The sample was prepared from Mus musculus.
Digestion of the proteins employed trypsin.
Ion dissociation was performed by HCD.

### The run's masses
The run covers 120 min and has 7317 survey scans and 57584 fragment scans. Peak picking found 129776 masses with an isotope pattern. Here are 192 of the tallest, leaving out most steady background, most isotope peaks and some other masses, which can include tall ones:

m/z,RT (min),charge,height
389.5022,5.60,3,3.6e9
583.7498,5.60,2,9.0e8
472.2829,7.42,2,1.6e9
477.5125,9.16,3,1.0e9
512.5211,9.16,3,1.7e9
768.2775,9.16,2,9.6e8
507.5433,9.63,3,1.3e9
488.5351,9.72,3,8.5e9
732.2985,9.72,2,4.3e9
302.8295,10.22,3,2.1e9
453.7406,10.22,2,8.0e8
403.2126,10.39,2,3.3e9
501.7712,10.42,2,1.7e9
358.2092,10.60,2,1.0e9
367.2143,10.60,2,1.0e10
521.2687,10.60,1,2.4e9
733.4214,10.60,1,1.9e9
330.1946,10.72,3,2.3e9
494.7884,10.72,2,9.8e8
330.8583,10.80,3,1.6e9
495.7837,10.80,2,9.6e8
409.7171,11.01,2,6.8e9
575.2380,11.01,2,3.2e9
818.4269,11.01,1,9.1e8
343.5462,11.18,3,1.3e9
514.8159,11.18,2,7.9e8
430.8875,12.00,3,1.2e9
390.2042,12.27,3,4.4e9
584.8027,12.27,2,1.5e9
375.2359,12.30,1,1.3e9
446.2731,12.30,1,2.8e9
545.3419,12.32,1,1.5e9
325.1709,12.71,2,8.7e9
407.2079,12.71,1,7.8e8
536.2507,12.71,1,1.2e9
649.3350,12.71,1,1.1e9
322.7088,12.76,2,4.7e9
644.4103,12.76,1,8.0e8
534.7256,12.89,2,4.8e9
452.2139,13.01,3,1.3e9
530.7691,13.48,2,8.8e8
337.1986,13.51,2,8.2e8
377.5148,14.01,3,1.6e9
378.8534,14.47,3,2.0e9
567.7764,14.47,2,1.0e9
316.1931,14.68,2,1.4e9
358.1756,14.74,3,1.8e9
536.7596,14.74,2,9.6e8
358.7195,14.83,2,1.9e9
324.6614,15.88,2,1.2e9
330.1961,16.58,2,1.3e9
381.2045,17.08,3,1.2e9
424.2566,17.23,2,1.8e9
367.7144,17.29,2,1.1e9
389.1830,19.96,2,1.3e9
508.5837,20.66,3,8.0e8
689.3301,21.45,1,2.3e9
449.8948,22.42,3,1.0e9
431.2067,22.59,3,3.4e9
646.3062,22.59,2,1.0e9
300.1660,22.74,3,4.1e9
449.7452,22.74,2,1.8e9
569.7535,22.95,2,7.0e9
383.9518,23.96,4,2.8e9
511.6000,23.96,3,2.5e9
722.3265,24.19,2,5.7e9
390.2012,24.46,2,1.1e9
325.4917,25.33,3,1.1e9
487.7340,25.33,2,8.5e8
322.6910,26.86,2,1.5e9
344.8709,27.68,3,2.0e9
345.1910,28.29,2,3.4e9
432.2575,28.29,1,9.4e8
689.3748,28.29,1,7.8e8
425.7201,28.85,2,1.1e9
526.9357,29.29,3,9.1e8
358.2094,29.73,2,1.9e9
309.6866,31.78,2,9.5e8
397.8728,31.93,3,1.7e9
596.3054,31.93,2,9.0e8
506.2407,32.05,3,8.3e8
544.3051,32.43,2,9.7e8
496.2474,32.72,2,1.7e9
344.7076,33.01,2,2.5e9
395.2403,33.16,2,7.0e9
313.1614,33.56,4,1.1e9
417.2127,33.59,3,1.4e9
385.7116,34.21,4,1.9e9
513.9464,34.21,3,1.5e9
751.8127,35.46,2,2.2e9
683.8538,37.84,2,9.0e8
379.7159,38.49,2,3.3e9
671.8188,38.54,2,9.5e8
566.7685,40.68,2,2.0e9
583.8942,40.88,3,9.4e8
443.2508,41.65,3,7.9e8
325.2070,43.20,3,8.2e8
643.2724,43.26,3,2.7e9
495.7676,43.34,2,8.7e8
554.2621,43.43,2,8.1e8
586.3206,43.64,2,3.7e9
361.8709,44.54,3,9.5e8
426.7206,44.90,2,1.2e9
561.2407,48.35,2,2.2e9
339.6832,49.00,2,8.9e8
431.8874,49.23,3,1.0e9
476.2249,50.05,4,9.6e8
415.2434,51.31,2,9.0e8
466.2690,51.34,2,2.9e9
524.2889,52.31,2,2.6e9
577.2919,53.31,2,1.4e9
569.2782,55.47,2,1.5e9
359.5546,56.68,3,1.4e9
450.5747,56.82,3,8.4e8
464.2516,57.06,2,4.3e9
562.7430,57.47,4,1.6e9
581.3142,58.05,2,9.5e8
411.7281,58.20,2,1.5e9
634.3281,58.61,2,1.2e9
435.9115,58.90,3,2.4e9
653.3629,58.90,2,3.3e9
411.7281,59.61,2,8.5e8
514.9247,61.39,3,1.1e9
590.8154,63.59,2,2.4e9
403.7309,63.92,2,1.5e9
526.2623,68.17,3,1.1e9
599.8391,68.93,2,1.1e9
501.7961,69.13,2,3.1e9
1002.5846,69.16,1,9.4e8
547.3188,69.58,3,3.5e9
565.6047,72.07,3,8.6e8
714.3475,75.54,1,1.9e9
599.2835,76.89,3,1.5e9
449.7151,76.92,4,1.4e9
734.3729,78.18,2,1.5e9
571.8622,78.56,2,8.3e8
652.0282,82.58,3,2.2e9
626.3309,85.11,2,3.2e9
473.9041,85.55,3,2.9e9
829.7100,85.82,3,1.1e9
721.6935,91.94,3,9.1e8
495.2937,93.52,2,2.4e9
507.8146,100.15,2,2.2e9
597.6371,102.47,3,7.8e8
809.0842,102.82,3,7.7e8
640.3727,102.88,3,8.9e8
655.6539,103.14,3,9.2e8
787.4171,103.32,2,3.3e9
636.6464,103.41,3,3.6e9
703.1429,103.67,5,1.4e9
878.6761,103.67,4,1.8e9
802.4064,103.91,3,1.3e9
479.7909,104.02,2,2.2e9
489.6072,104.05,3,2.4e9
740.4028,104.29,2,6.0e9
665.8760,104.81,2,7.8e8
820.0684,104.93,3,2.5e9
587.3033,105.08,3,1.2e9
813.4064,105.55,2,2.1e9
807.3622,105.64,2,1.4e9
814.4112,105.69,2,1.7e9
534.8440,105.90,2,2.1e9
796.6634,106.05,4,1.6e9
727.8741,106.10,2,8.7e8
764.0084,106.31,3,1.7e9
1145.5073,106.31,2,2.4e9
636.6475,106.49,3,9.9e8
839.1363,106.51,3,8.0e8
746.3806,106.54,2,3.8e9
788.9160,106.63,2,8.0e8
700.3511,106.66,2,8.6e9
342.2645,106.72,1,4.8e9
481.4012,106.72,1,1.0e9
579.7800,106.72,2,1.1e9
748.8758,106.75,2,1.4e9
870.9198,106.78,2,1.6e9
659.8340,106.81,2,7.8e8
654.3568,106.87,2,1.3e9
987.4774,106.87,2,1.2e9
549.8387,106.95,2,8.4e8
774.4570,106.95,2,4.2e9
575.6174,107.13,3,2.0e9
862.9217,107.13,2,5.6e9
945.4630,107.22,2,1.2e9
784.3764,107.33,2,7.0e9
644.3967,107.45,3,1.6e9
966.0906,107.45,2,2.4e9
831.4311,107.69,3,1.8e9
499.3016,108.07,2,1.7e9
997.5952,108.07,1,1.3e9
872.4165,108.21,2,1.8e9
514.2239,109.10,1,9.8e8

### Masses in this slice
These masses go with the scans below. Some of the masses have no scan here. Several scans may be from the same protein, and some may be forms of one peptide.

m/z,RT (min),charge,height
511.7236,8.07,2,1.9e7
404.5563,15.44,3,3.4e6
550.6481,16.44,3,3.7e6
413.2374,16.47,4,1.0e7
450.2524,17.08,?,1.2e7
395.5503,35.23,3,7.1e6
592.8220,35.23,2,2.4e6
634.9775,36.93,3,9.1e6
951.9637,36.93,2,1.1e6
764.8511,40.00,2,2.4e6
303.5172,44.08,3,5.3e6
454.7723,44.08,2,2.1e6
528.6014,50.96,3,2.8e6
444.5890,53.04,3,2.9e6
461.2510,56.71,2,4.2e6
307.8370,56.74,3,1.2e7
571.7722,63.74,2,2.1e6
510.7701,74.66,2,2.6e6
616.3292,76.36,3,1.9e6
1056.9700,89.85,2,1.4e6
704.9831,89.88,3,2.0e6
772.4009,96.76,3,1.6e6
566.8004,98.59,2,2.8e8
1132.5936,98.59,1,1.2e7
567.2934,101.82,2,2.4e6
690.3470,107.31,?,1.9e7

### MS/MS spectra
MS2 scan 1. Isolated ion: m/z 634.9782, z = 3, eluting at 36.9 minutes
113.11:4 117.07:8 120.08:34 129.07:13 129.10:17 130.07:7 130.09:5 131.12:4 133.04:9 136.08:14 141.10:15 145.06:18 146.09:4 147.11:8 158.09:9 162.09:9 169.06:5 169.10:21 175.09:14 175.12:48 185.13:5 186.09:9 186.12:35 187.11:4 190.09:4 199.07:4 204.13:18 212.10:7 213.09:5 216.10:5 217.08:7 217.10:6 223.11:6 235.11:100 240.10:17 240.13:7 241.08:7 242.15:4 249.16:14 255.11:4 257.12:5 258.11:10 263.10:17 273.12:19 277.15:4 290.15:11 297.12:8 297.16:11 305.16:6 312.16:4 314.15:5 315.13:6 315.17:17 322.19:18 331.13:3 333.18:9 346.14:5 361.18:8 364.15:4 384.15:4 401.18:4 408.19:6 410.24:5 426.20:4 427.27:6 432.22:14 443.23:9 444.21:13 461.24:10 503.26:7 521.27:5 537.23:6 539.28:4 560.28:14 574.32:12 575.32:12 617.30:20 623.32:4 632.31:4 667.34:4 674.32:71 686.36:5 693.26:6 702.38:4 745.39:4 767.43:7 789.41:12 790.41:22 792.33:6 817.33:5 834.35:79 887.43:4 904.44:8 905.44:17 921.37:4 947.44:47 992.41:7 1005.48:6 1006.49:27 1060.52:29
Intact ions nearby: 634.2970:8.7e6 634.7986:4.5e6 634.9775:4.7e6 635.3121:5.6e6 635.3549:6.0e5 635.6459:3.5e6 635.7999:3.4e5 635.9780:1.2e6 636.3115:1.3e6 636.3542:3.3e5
Proposed peptides:
1. SGQQEGAK[+57.0215]LLC[+57.0215]GGGAAADR [fairly high, 85%]
Protein: Aldehyde dehydrogenase, mitochondrial (Aldh2, P47738)
Annotation: 175.12: y1; 290.15: y2; 361.18: y3; 432.22: y4; 503.26: y5; 560.28: y6; 617.30: y7; 674.32: y8; 834.35: y9; 947.44: y10; 1060.52: y11; 623.32: y12^2; 145.06: b2; 273.12: b3; 401.18: b4; 158.09: y1-NH3; 817.33: y9-NH3; 255.11: b3-H2O; 384.15: b4-NH3; 117.07: a2; 186.09: internal GGA; 240.10: internal EGA-H2O; 257.12: internal GGAA; 258.11: internal EGA; 297.12: internal QEG-H2O; 314.15: internal GQQ; 315.13: internal QEG; 427.27: internal GAK[+57.0215]L; 443.23: internal EGAK[+57.0215]; 133.04: imm. C(cam)

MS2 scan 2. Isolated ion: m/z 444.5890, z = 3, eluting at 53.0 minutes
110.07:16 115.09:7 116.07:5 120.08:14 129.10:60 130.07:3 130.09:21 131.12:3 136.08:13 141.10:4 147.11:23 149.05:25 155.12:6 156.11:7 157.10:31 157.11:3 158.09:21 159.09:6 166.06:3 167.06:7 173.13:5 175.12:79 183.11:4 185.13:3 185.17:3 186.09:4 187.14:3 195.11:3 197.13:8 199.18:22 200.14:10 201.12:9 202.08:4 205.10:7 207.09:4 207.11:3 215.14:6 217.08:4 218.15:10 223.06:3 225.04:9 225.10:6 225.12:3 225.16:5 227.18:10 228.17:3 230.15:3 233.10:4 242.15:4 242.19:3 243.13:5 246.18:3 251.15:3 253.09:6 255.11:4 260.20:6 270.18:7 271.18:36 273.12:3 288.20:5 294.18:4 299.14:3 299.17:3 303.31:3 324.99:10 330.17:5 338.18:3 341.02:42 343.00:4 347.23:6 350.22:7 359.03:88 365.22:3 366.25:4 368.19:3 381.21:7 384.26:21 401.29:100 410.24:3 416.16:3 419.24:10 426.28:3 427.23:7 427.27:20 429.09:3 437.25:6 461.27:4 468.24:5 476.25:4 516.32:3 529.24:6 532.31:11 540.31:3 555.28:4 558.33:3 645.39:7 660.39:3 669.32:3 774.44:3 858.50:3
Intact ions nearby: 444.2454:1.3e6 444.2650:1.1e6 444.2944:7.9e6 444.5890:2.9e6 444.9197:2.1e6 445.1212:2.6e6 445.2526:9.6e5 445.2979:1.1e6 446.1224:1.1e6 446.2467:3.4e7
Proposed peptides:
1. KTQSLELANSLK [fairly high, 90%]
Protein: SH2 domain-containing protein 4A (Sh2d4a, Q9D7V1)
Annotation: 147.11: y1; 260.20: y2; 347.23: y3; 461.27: y4; 532.31: y5; 645.39: y6; 774.44: y7; 230.15: b2; 558.33: b5; 129.10: y1-H2O; 130.09: y1-NH3; 242.19: y2-H2O; 427.23: b4-H2O; 540.31: b5-H2O

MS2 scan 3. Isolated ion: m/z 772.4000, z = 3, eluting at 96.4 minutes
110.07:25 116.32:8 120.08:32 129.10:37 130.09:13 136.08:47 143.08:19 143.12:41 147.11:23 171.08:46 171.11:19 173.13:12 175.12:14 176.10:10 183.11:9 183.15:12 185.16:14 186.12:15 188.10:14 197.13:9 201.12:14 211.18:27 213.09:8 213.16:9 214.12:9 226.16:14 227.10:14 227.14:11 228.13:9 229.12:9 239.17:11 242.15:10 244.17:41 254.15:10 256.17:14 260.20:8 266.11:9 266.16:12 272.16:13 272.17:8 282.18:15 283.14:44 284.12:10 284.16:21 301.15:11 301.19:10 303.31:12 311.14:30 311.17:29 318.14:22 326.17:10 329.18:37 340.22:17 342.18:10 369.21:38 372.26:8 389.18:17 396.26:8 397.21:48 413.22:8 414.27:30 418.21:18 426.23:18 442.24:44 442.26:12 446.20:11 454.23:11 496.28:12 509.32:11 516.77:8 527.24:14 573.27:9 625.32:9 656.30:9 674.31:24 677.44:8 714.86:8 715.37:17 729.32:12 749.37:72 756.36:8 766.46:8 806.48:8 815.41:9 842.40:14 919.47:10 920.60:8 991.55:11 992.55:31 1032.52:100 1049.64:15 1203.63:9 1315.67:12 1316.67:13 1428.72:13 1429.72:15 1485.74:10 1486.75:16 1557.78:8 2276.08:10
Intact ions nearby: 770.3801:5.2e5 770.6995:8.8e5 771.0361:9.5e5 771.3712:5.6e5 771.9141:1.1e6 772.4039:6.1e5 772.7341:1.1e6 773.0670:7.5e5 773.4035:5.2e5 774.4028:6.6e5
Proposed peptides:
1. GITGLP[+15.9949]GFAGP[+15.9949]P[+15.9949]GLP[+15.9949]GLP[+15.9949]GHP[+15.9949]GPR [medium, 65%]
Protein: Collagen alpha-3(IV) chain (Col4a3, Q9QZS0), if the peptide is right
Annotation: 175.12: y1; 272.17: y2; 442.24: y4; 749.37: y7; 919.47: y9; 1032.52: y10; 516.77: y10^2; 1315.67: y13; 1428.72: y14; 714.86: y14^2; 1485.74: y15; 171.11: b2; 272.16: b3; 329.18: b4; 442.26: b5; 254.15: b3-H2O; 311.17: b4-H2O; 143.12: a2; 244.17: a3; 301.19: a4; 414.27: a5; 284.12: internal GP[+15.9949]P[+15.9949]; 284.16: internal GLP[+15.9949]; 318.14: internal P[+15.9949]GF; 389.18: internal P[+15.9949]GFA; 397.21: internal P[+15.9949]P[+15.9949]GL; 446.20: internal P[+15.9949]GFAG; 454.23: internal P[+15.9949]GLP[+15.9949]G; 110.07: imm. H; 120.08: imm. F; 1316.67: y13 13C; 1429.72: y14 13C; 1486.75: y15 13C

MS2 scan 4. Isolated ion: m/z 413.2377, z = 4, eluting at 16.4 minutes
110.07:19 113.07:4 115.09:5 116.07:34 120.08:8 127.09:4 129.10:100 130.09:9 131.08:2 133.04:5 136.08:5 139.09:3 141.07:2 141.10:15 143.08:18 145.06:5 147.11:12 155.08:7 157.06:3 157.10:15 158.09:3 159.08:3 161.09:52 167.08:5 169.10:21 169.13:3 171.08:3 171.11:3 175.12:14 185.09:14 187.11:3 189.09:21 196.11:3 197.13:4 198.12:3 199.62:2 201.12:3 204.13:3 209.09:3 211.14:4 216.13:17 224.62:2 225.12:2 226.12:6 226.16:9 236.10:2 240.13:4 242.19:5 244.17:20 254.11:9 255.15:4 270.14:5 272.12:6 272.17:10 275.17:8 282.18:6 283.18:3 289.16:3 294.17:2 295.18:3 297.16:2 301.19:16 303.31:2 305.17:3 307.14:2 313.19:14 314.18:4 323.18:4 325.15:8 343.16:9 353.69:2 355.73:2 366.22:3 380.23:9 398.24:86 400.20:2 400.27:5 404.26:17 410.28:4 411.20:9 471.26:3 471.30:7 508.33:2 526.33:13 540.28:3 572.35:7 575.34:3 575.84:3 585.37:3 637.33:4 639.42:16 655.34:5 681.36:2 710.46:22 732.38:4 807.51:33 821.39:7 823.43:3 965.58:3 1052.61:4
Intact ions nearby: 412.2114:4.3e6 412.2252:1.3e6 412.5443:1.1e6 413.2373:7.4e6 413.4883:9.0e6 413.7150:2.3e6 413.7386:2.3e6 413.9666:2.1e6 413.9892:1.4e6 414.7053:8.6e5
Proposed peptides:
1. TSPSKPSSAPALKPGPK [high, 99%]
Protein: Microtubule-associated protein 4 (Map4, P27546)
Annotation: 147.11: y1; 244.17: y2; 301.19: y3; 398.24: y4; 199.62: y4^2; 526.33: y5; 639.42: y6; 710.46: y7; 355.73: y7^2; 807.51: y8; 404.26: y8^2; 965.58: y10; 1052.61: y11; 575.34: y12^2; 366.22: y15^4; 189.09: b2; 129.10: y1-H2O; 130.09: y1-NH3; 226.16: y2-H2O; 283.18: y3-H2O; 380.23: y4-H2O; 171.08: b2-H2O; 161.09: a2; 240.13: internal APA; 254.11: internal SPS-H2O; 272.12: internal SPS; 282.18: internal PAL; 295.18: internal PSK-H2O; 313.19: internal PSK; 343.16: internal PSSA; 410.28: internal PALK; 575.84: y12^2 13C

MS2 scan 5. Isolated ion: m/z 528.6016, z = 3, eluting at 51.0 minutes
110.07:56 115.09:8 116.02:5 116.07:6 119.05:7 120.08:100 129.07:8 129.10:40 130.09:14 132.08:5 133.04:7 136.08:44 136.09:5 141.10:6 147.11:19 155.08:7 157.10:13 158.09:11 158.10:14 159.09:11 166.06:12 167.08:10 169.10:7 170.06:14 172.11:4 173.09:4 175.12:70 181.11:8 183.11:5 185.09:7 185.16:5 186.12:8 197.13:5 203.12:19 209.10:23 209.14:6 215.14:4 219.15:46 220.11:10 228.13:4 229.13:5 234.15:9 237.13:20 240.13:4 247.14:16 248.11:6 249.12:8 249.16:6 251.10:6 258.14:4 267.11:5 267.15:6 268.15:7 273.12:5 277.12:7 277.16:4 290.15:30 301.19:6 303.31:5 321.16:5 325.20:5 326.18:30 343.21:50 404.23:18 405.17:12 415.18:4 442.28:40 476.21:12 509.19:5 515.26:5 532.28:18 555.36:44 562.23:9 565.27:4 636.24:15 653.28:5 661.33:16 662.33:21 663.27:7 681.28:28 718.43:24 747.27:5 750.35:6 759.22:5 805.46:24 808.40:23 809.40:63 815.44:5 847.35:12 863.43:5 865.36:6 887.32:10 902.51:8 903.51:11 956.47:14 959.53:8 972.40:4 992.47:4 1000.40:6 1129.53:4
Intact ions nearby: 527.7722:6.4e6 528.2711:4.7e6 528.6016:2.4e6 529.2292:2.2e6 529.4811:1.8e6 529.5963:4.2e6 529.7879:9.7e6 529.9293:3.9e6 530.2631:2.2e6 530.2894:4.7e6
Proposed peptides:
1. HATC[+57.0215]GPGPSYLVPAR via the M+1 peak [high, 99%]
Protein: Ciliary microtubule associated protein 1B (Cimap1b, Q5M8M2)
Annotation: 175.12: y1; 343.21: y3; 172.11: y3^2; 442.28: y4; 555.36: y5; 718.43: y6; 805.46: y7; 902.51: y8; 959.53: y9; 209.10: b2; 681.28: b7; 865.36: b9; 158.09: y1-NH3; 229.13: y2-NH3; 325.20: y3-H2O; 326.18: y3-NH3; 509.19: b5-H2O; 663.27: b7-H2O; 847.35: b9-H2O; 181.11: a2; 653.28: a7; 110.07: imm. H; 133.04: imm. C(cam); 136.08: imm. Y; 903.51: y8 13C

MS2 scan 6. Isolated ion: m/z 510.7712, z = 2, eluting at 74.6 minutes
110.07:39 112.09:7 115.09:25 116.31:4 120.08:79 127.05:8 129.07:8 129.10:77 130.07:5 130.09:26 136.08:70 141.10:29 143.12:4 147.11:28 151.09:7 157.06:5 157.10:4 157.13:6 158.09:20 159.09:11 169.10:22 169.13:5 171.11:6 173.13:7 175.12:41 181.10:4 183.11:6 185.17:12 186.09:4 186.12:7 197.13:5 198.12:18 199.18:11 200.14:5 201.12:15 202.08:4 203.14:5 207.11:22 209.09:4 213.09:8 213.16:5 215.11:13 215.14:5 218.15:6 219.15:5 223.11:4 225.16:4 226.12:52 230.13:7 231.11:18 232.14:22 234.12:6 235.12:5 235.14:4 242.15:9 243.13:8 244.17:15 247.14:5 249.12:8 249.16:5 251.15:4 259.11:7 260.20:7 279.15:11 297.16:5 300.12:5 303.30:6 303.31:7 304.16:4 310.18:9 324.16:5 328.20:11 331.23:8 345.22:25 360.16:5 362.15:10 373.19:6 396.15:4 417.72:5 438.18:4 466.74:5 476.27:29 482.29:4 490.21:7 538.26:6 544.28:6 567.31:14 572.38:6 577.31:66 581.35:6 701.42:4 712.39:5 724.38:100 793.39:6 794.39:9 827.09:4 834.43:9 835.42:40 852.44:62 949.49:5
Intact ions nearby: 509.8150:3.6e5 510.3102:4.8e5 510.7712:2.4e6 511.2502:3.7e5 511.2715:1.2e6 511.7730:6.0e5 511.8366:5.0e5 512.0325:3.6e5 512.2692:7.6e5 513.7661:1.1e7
Proposed peptides:
1. APQFTMLGR [high, 99%]
Protein: Ciliary microtubule associated protein 1B (Cimap1b, Q5M8M2)
Annotation: 175.12: y1; 232.14: y2; 345.22: y3; 476.27: y4; 577.31: y5; 724.38: y6; 852.44: y7; 949.49: y8; 169.10: b2; 297.16: b3; 158.09: y1-NH3; 215.11: y2-NH3; 328.20: y3-NH3; 834.43: y7-H2O; 835.42: y7-NH3; 417.72: y7-H2O^2; 466.74: y8-NH3^2; 151.09: b2-H2O; 279.15: b3-H2O; 141.10: a2; 143.12: internal LG-CO; 171.11: internal LG; 198.12: internal PQ-CO; 226.12: internal PQ; 231.11: internal FT-H2O; 249.12: internal FT; 373.19: internal PQF; 112.09: imm. R-NH3; 120.08: imm. F

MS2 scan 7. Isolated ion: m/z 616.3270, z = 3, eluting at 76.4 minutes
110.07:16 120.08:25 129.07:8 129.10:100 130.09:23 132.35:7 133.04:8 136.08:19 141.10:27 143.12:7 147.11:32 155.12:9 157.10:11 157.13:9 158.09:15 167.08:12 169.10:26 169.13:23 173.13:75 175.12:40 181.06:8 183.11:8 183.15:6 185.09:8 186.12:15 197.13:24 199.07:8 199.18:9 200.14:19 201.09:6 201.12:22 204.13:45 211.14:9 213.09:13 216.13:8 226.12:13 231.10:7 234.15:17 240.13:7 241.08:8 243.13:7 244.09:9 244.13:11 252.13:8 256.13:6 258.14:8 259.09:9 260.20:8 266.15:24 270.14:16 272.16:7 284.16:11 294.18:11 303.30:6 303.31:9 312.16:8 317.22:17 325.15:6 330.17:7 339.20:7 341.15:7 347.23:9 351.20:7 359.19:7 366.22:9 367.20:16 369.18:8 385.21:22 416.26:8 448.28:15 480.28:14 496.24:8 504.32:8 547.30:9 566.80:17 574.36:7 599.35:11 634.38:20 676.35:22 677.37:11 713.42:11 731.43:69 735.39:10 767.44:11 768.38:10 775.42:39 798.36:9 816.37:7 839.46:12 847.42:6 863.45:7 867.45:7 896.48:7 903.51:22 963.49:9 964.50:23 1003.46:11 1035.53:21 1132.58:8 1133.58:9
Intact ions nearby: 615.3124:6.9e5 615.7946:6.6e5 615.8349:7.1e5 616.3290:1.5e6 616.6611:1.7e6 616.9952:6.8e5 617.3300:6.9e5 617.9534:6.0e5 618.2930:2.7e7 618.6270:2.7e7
Proposed peptides:
1. SLDKMENANIPSVTLSK [high, 99%]
Protein: Type II inositol 1,4,5-trisphosphate 5-phosphatase (Inpp5b, Q8K337)
Annotation: 147.11: y1; 234.15: y2; 347.23: y3; 448.28: y4; 634.38: y6; 731.43: y7; 366.22: y7^2; 201.12: b2; 1003.46: b9; 129.10: y1-H2O; 130.09: y1-NH3; 216.13: y2-H2O; 713.42: y7-H2O; 183.11: b2-H2O; 173.13: a2; 266.15: internal PSV-H2O; 284.16: internal PSV; 385.21: internal PSVT

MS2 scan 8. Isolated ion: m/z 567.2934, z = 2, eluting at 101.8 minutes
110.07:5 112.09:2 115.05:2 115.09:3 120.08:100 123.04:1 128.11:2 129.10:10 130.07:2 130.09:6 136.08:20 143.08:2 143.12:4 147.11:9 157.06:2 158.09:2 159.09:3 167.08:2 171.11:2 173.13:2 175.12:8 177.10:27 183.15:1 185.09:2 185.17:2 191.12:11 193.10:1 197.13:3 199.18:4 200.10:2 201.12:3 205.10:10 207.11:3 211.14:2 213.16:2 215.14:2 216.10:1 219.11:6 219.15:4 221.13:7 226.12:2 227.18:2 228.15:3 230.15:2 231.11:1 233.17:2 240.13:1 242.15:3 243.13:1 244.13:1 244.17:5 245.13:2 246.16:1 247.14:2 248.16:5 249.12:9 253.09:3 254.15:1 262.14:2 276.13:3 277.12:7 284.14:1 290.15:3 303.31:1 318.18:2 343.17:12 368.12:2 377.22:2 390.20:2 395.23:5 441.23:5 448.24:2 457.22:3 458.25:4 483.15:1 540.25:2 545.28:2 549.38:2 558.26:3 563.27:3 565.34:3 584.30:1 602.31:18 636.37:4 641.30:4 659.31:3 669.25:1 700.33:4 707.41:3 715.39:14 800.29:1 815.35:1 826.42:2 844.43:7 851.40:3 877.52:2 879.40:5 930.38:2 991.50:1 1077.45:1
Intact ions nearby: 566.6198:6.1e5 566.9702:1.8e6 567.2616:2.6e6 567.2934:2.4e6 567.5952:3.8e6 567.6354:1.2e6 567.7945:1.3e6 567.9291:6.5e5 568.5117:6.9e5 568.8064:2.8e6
Proposed peptides:
1. AAFQ[+0.9840]LGSPWR [high, 99%]
Protein: Aldehyde dehydrogenase, mitochondrial (Aldh2, P47738)
Annotation: 175.12: y1; 458.25: y3; 545.28: y4; 602.31: y5; 715.39: y6; 844.43: y7; 991.50: y8; 143.08: b2; 290.15: b3; 158.09: y1-NH3; 441.23: y3-NH3; 584.30: y5-H2O; 826.42: y7-H2O; 115.09: a2; 390.20: internal FQ[+0.9840]L; 112.09: imm. R-NH3; 120.08: imm. F; 159.09: imm. W

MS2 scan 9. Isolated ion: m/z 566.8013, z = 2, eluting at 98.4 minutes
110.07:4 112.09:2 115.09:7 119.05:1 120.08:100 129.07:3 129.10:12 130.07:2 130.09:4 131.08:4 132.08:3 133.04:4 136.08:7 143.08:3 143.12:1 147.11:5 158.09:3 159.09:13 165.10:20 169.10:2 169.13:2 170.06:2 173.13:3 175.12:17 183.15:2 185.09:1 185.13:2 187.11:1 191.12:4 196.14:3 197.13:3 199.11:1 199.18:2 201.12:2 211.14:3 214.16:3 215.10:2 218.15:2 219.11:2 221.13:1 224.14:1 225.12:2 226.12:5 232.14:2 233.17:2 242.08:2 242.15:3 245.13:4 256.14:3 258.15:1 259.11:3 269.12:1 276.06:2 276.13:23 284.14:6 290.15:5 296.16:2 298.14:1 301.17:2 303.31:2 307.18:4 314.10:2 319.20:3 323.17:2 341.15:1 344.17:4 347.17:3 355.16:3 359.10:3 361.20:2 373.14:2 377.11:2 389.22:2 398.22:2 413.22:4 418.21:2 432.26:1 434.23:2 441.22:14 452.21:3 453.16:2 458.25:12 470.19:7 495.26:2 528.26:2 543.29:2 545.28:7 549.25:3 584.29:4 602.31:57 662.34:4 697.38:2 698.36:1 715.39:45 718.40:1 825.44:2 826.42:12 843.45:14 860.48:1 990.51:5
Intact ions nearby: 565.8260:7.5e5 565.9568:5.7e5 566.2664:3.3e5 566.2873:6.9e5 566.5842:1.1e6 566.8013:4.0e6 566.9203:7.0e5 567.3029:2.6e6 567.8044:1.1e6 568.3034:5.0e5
Against scan 8, the neutral mass is about 0.98 Da lighter. Shared peaks include that scan's b2, b3, y1, y3, y4, y5 and y6. Shifted by that mass: that scan's y7 to 843.45, y8 to 990.51.
Proposed peptides:
1. AAFQLGSPWR [high, 99%]
Protein: Aldehyde dehydrogenase, mitochondrial (Aldh2, P47738)
Annotation: 175.12: y1; 361.20: y2; 458.25: y3; 545.28: y4; 602.31: y5; 715.39: y6; 843.45: y7; 990.51: y8; 143.08: b2; 290.15: b3; 418.21: b4; 158.09: y1-NH3; 344.17: y2-NH3; 441.22: y3-NH3; 528.26: y4-NH3; 584.29: y5-H2O; 697.38: y6-H2O; 698.36: y6-NH3; 825.44: y7-H2O; 826.42: y7-NH3; 413.22: y7-H2O^2; 115.09: a2; 185.09: internal SP; 191.12: internal AF-CO; 214.16: internal QL-CO; 219.11: internal AF; 242.15: internal QL; 256.14: internal PW-CO; 258.15: internal LGS; 276.13: internal FQ; 284.14: internal PW; 347.17: internal AFQ; 389.22: internal FQL; 112.09: imm. R-NH3; 120.08: imm. F; 159.09: imm. W

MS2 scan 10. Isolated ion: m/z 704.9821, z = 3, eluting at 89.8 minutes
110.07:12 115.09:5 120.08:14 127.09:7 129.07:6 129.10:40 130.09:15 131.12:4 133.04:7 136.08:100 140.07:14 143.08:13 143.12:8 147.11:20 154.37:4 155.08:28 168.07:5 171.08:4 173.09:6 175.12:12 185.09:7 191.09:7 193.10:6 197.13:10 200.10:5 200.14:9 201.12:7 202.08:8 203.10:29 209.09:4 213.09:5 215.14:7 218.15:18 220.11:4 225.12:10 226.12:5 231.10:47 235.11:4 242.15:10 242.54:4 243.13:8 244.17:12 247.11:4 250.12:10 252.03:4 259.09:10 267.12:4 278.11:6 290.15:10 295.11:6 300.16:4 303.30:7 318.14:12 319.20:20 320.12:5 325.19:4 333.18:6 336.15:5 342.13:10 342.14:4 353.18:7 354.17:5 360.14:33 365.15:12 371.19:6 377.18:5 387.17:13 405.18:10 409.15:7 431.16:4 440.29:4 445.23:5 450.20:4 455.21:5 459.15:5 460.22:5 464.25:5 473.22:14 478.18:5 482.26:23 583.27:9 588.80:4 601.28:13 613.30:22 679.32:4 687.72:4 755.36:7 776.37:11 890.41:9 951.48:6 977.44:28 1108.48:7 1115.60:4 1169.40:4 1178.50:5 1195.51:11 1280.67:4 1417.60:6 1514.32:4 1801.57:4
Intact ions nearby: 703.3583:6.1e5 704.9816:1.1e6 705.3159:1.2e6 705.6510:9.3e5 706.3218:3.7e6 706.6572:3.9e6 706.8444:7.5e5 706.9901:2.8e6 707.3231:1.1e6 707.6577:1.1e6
Proposed peptides:
1. TEELQPGYSMSNYMYTAK [high, 99%]
Protein: Regulator of microtubule dynamics protein 2 (Rmdn2, Q8BSE0)
Annotation: 147.11: y1; 218.15: y2; 319.20: y3; 482.26: y4; 613.30: y5; 776.37: y6; 890.41: y7; 977.44: y8; 1108.48: y9; 1195.51: y10; 231.10: b2; 360.14: b3; 473.22: b4; 601.28: b5; 755.36: b7; 129.10: y1-H2O; 130.09: y1-NH3; 200.14: y2-H2O; 201.12: y2-NH3; 464.25: y4-H2O; 213.09: b2-H2O; 342.13: b3-H2O; 455.21: b4-H2O; 583.27: b5-H2O; 203.10: a2; 445.23: a4; 127.09: internal PG-CO; 155.08: internal PG; 173.09: internal TA; 202.08: internal SN; 215.14: internal EL-CO; 225.12: internal EL-H2O; 226.12: internal QP; 242.15: internal LQ; 243.13: internal EL; 250.12: internal NY-CO; 259.09: internal EE; 267.12: internal YM-CO; 278.11: internal NY; 295.11: internal YM; 318.14: internal PGY; 336.15: internal YTA; 353.18: internal ELQ-H2O; 365.15: internal SNY; 371.19: internal ELQ; 405.18: internal PGYS; 409.15: internal NYM; 136.08: imm. Y

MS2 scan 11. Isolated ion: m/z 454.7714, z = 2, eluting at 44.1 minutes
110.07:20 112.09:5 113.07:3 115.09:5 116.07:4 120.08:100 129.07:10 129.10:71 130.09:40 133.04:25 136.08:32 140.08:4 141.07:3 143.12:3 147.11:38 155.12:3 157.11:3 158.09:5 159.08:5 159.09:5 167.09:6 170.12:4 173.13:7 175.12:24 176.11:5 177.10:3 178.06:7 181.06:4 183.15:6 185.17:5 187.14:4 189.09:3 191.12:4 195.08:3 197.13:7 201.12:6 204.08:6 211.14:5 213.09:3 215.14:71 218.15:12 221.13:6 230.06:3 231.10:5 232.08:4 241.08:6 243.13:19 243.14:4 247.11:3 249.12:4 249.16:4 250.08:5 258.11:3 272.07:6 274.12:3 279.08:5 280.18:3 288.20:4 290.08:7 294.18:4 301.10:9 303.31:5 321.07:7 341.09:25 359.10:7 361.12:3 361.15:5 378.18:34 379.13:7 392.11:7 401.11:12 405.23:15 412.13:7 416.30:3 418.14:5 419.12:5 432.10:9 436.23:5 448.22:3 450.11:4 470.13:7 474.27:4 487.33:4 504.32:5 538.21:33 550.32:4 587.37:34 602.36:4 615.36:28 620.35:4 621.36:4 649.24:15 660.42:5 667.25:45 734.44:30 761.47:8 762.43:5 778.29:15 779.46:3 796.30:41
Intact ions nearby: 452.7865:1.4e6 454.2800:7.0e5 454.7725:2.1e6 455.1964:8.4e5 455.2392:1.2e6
Proposed peptides:
1. FTRPLFK [high, 98%]
Protein: Leukotriene A-4 hydrolase (Lta4h, P24527)
Annotation: 147.11: y1; 294.18: y2; 504.32: y4; 660.42: y5; 761.47: y6; 249.12: b2; 405.23: b3; 615.36: b5; 762.43: b6; 129.10: y1-H2O; 130.09: y1-NH3; 221.13: a2; 587.37: a5; 734.44: a6; 112.09: imm. R-NH3; 120.08: imm. F

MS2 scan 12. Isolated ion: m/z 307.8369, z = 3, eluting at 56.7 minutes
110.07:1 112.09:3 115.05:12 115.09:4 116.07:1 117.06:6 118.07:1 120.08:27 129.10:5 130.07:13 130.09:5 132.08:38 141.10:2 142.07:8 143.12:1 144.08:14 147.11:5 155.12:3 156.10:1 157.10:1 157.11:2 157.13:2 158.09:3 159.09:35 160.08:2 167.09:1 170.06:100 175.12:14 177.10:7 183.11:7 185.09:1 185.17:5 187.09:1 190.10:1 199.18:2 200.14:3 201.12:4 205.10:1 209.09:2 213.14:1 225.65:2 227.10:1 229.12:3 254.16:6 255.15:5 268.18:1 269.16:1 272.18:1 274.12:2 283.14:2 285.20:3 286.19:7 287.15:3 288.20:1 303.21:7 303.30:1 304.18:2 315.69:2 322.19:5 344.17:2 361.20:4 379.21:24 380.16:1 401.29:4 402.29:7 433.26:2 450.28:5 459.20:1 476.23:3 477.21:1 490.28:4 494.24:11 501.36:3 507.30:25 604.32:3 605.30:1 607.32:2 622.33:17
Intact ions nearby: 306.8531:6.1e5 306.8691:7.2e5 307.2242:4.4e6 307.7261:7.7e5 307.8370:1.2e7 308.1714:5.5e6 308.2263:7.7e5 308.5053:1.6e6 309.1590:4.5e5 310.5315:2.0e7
Proposed peptides:
1. WLDGFRK [high, 99%]
Protein: Cytochrome b-c1 complex subunit 7 (Uqcrb, Q9D855)
Annotation: 147.11: y1; 303.21: y2; 450.28: y3; 225.65: y3^2; 507.30: y4; 254.16: y4^2; 622.33: y5; 129.10: y1-H2O; 130.09: y1-NH3; 285.20: y2-H2O; 286.19: y2-NH3; 433.26: y3-NH3; 490.28: y4-NH3; 604.32: y5-H2O; 605.30: y5-NH3; 272.18: a2; 361.20: internal GFR; 476.23: internal DGFR; 112.09: imm. R-NH3; 120.08: imm. F; 159.09: imm. W

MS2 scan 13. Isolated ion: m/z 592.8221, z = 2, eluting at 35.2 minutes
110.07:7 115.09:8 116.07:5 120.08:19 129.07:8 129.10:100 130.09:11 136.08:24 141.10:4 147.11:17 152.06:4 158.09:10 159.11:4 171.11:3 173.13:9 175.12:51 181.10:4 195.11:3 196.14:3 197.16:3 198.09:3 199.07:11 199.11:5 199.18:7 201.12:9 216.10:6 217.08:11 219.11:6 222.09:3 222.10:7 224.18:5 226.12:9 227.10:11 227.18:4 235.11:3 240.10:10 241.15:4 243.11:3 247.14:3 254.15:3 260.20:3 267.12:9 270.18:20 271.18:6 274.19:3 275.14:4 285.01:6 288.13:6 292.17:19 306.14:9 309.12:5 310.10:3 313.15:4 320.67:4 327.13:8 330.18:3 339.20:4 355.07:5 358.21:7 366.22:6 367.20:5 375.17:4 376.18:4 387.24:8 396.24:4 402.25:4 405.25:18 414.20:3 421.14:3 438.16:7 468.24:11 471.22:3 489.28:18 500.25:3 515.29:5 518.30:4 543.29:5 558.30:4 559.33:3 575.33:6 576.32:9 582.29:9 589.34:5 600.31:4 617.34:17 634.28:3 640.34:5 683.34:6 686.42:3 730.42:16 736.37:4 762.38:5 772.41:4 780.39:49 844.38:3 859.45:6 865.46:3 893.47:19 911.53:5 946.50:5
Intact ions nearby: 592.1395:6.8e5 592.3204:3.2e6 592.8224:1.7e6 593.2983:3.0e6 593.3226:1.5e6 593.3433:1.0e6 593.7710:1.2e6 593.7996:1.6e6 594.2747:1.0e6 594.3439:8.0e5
Proposed peptides:
1. YKLPTNTGYK [high, 99%]
Protein: Ciliary microtubule associated protein 1B (Cimap1b, Q5M8M2)
Annotation: 147.11: y1; 367.20: y3; 468.24: y4; 582.29: y5; 683.34: y6; 780.39: y7; 893.47: y8; 292.17: b2; 405.25: b3; 129.10: y1-H2O; 130.09: y1-NH3; 762.38: y7-H2O; 275.14: b2-NH3; 387.24: b3-H2O; 313.15: internal PTN; 414.20: internal PTNT; 471.22: internal PTNTG; 634.28: internal PTNTGY; 136.08: imm. Y

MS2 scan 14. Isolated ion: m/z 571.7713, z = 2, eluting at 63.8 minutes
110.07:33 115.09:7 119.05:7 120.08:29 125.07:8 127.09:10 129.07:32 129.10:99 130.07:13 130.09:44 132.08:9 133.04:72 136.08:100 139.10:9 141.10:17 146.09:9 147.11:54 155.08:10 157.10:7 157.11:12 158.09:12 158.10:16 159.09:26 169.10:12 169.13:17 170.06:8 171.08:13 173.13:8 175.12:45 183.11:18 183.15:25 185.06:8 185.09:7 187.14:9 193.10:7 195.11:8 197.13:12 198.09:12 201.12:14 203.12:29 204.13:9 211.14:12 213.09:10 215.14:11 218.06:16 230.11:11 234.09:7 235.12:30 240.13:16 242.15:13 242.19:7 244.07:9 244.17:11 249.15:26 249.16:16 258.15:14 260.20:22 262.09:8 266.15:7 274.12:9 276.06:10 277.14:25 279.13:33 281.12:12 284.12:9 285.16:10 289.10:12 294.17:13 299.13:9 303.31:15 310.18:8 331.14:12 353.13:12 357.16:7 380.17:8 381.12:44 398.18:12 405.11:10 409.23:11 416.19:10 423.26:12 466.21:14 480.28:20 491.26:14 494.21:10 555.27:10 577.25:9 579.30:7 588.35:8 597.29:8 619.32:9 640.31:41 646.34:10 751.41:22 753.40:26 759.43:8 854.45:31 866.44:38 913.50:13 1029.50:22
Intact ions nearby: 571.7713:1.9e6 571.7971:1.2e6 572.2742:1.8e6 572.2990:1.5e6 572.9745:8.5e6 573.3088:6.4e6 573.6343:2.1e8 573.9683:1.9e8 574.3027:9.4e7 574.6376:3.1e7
Proposed peptides:
1. AGC[+57.0215]TLC[+57.0215]GYLK [high, 99%]
Protein: Sodium/glucose cotransporter 1 (Slc5a1, Q9QXI6)
Annotation: 147.11: y1; 260.20: y2; 423.26: y3; 480.28: y4; 640.31: y5; 753.40: y6; 854.45: y7; 129.07: b2; 289.10: b3; 129.10: y1-H2O; 130.09: y1-NH3; 242.19: y2-H2O; 331.14: internal LC[+57.0215]G; 381.12: internal C[+57.0215]GY; 494.21: internal LC[+57.0215]GY; 133.04: imm. C(cam); 136.08: imm. Y
Likely co-fragmented peptide: IYDYNSVIR, charge 2, m/z 571.80; its peaks: 175.12: y1; 588.35: y5; 751.41: y6; 866.44: y7; 1029.50: y8

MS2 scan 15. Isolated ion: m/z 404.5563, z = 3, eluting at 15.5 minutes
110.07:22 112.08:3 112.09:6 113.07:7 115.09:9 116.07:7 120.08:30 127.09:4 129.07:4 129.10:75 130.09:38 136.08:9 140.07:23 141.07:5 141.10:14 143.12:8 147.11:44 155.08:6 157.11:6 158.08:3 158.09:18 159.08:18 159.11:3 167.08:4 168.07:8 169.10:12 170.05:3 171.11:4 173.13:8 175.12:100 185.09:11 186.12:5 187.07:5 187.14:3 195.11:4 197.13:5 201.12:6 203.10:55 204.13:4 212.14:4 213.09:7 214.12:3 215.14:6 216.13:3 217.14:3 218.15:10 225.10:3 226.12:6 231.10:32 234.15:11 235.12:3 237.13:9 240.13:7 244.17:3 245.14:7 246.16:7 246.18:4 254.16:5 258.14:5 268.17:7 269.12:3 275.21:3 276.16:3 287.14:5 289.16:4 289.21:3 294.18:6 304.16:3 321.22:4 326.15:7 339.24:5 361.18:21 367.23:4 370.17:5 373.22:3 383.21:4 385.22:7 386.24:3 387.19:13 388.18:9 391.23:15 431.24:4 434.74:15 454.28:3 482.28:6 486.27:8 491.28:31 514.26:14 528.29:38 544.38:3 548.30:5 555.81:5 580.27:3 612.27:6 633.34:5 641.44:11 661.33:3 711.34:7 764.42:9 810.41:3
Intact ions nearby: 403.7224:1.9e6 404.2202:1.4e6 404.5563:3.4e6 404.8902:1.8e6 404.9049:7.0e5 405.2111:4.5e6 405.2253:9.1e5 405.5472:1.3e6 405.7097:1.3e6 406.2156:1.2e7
Proposed peptides:
1. TELSPRPGAAGR [high, 98%]
Protein: Translation initiation factor eIF2B subunit delta (Eif2b4, Q61749)
Annotation: 175.12: y1; 431.24: y5; 528.29: y6; 391.23: y8^2; 434.74: y9^2; 491.28: y10^2; 555.81: y11^2; 231.10: b2; 157.11: y1-H2O; 158.09: y1-NH3; 764.42: y8-NH3; 482.28: y10-H2O^2; 213.09: b2-H2O; 203.10: a2; 226.12: internal PGA; 454.28: internal LSPR; 112.09: imm. R-NH3

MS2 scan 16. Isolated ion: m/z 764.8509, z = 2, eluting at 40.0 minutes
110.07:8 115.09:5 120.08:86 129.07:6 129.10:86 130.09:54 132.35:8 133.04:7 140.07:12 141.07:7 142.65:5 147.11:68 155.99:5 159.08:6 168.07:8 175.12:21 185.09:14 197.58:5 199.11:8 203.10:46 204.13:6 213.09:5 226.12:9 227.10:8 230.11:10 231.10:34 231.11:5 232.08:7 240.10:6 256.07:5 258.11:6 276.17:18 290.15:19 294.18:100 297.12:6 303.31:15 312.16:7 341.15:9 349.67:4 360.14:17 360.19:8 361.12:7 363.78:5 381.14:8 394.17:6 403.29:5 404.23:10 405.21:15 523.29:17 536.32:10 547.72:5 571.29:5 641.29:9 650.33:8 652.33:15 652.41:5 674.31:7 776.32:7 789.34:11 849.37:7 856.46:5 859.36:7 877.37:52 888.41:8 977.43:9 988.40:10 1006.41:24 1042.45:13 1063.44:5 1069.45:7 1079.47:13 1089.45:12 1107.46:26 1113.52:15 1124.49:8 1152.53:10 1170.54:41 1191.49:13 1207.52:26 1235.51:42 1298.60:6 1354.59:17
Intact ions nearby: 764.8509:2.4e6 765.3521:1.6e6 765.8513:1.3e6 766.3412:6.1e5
Proposed peptides:
1. TEQGPQVDETQFK + a sodium ion in place of a proton (+21.982 Da) (site open) [fairly high, 90%]
Protein: Aldehyde dehydrogenase, mitochondrial (Aldh2, P47738)
Annotation: 147.11: y1; 294.18: y2; 523.29: y4; 652.33: y5; 789.34: y6; 888.41: y7; 1113.52: y9; 1170.54: y10; 1298.60: y11; 231.10: b2; 641.29: b6; 877.37: b8; 1006.41: b9; 1107.46: b10; 1235.51: b11; 129.10: y1-H2O; 130.09: y1-NH3; 276.17: y2-H2O; 404.23: y3-H2O; 405.21: y3-NH3; 1152.53: y10-H2O; 213.09: b2-H2O; 341.15: b3-H2O; 859.36: b8-H2O; 988.40: b9-H2O; 1089.45: b10-H2O; 203.10: a2; 849.37: a8; 1079.47: a10; 1207.52: a11; 226.12: internal PQ; 230.11: internal TQ; 240.10: internal EQ-H2O; 258.11: internal EQ; 120.08: imm. F

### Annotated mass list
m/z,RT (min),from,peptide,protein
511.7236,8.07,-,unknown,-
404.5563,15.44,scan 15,TELSPRPGAAGR,Eif2b4
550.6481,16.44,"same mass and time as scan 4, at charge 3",TSPSKPSSAPALKPGPK,Map4
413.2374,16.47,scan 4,TSPSKPSSAPALKPGPK,Map4
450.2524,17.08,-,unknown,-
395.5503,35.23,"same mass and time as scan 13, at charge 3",YKLPTNTGYK,Cimap1b
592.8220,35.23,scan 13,YKLPTNTGYK,Cimap1b
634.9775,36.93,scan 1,SGQQEGAK[+57.0215]LLC[+57.0215]GGGAAADR,Aldh2
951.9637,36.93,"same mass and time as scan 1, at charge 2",SGQQEGAK[+57.0215]LLC[+57.0215]GGGAAADR,Aldh2
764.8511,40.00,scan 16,TEQGPQVDETQFK with a sodium ion in place of a proton (+21.982 Da); the site is not settled,Aldh2
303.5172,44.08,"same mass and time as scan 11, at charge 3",FTRPLFK,Lta4h
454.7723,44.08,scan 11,FTRPLFK,Lta4h
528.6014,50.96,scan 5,HATC[+57.0215]GPGPSYLVPAR via the M+1 peak,Cimap1b
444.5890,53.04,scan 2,KTQSLELANSLK,Sh2d4a
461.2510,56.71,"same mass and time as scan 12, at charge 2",WLDGFRK,Uqcrb
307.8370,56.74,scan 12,WLDGFRK,Uqcrb
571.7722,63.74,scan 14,AGC[+57.0215]TLC[+57.0215]GYLK,Slc5a1
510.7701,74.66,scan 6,APQFTMLGR,Cimap1b
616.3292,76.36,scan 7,SLDKMENANIPSVTLSK,Inpp5b
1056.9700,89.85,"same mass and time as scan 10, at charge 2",TEELQPGYSMSNYMYTAK,Rmdn2
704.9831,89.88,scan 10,TEELQPGYSMSNYMYTAK,Rmdn2
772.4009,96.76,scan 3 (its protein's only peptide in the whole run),GITGLP[+15.9949]GFAGP[+15.9949]P[+15.9949]GLP[+15.9949]GLP[+15.9949]GHP[+15.9949]GPR (uncertain),"Col4a3, if the peptide is right (rests on one peptide)"
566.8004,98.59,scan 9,AAFQLGSPWR,Aldh2
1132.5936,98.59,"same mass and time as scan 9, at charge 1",AAFQLGSPWR,Aldh2
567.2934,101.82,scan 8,AAFQ[+0.9840]LGSPWR,Aldh2
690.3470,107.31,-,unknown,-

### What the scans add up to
- Scans 1, 8, 9 and 16: 3 peptides of Aldehyde dehydrogenase, mitochondrial (Aldh2, P47738). These scans cover residues 87-96, 358-370 and 378-396 of its 519 residues.
- Scans 5, 6 and 13: 3 peptides of Ciliary microtubule associated protein 1B (Cimap1b, Q5M8M2). These scans cover residues 30-39, 61-75 and 199-207 of its 238 residues.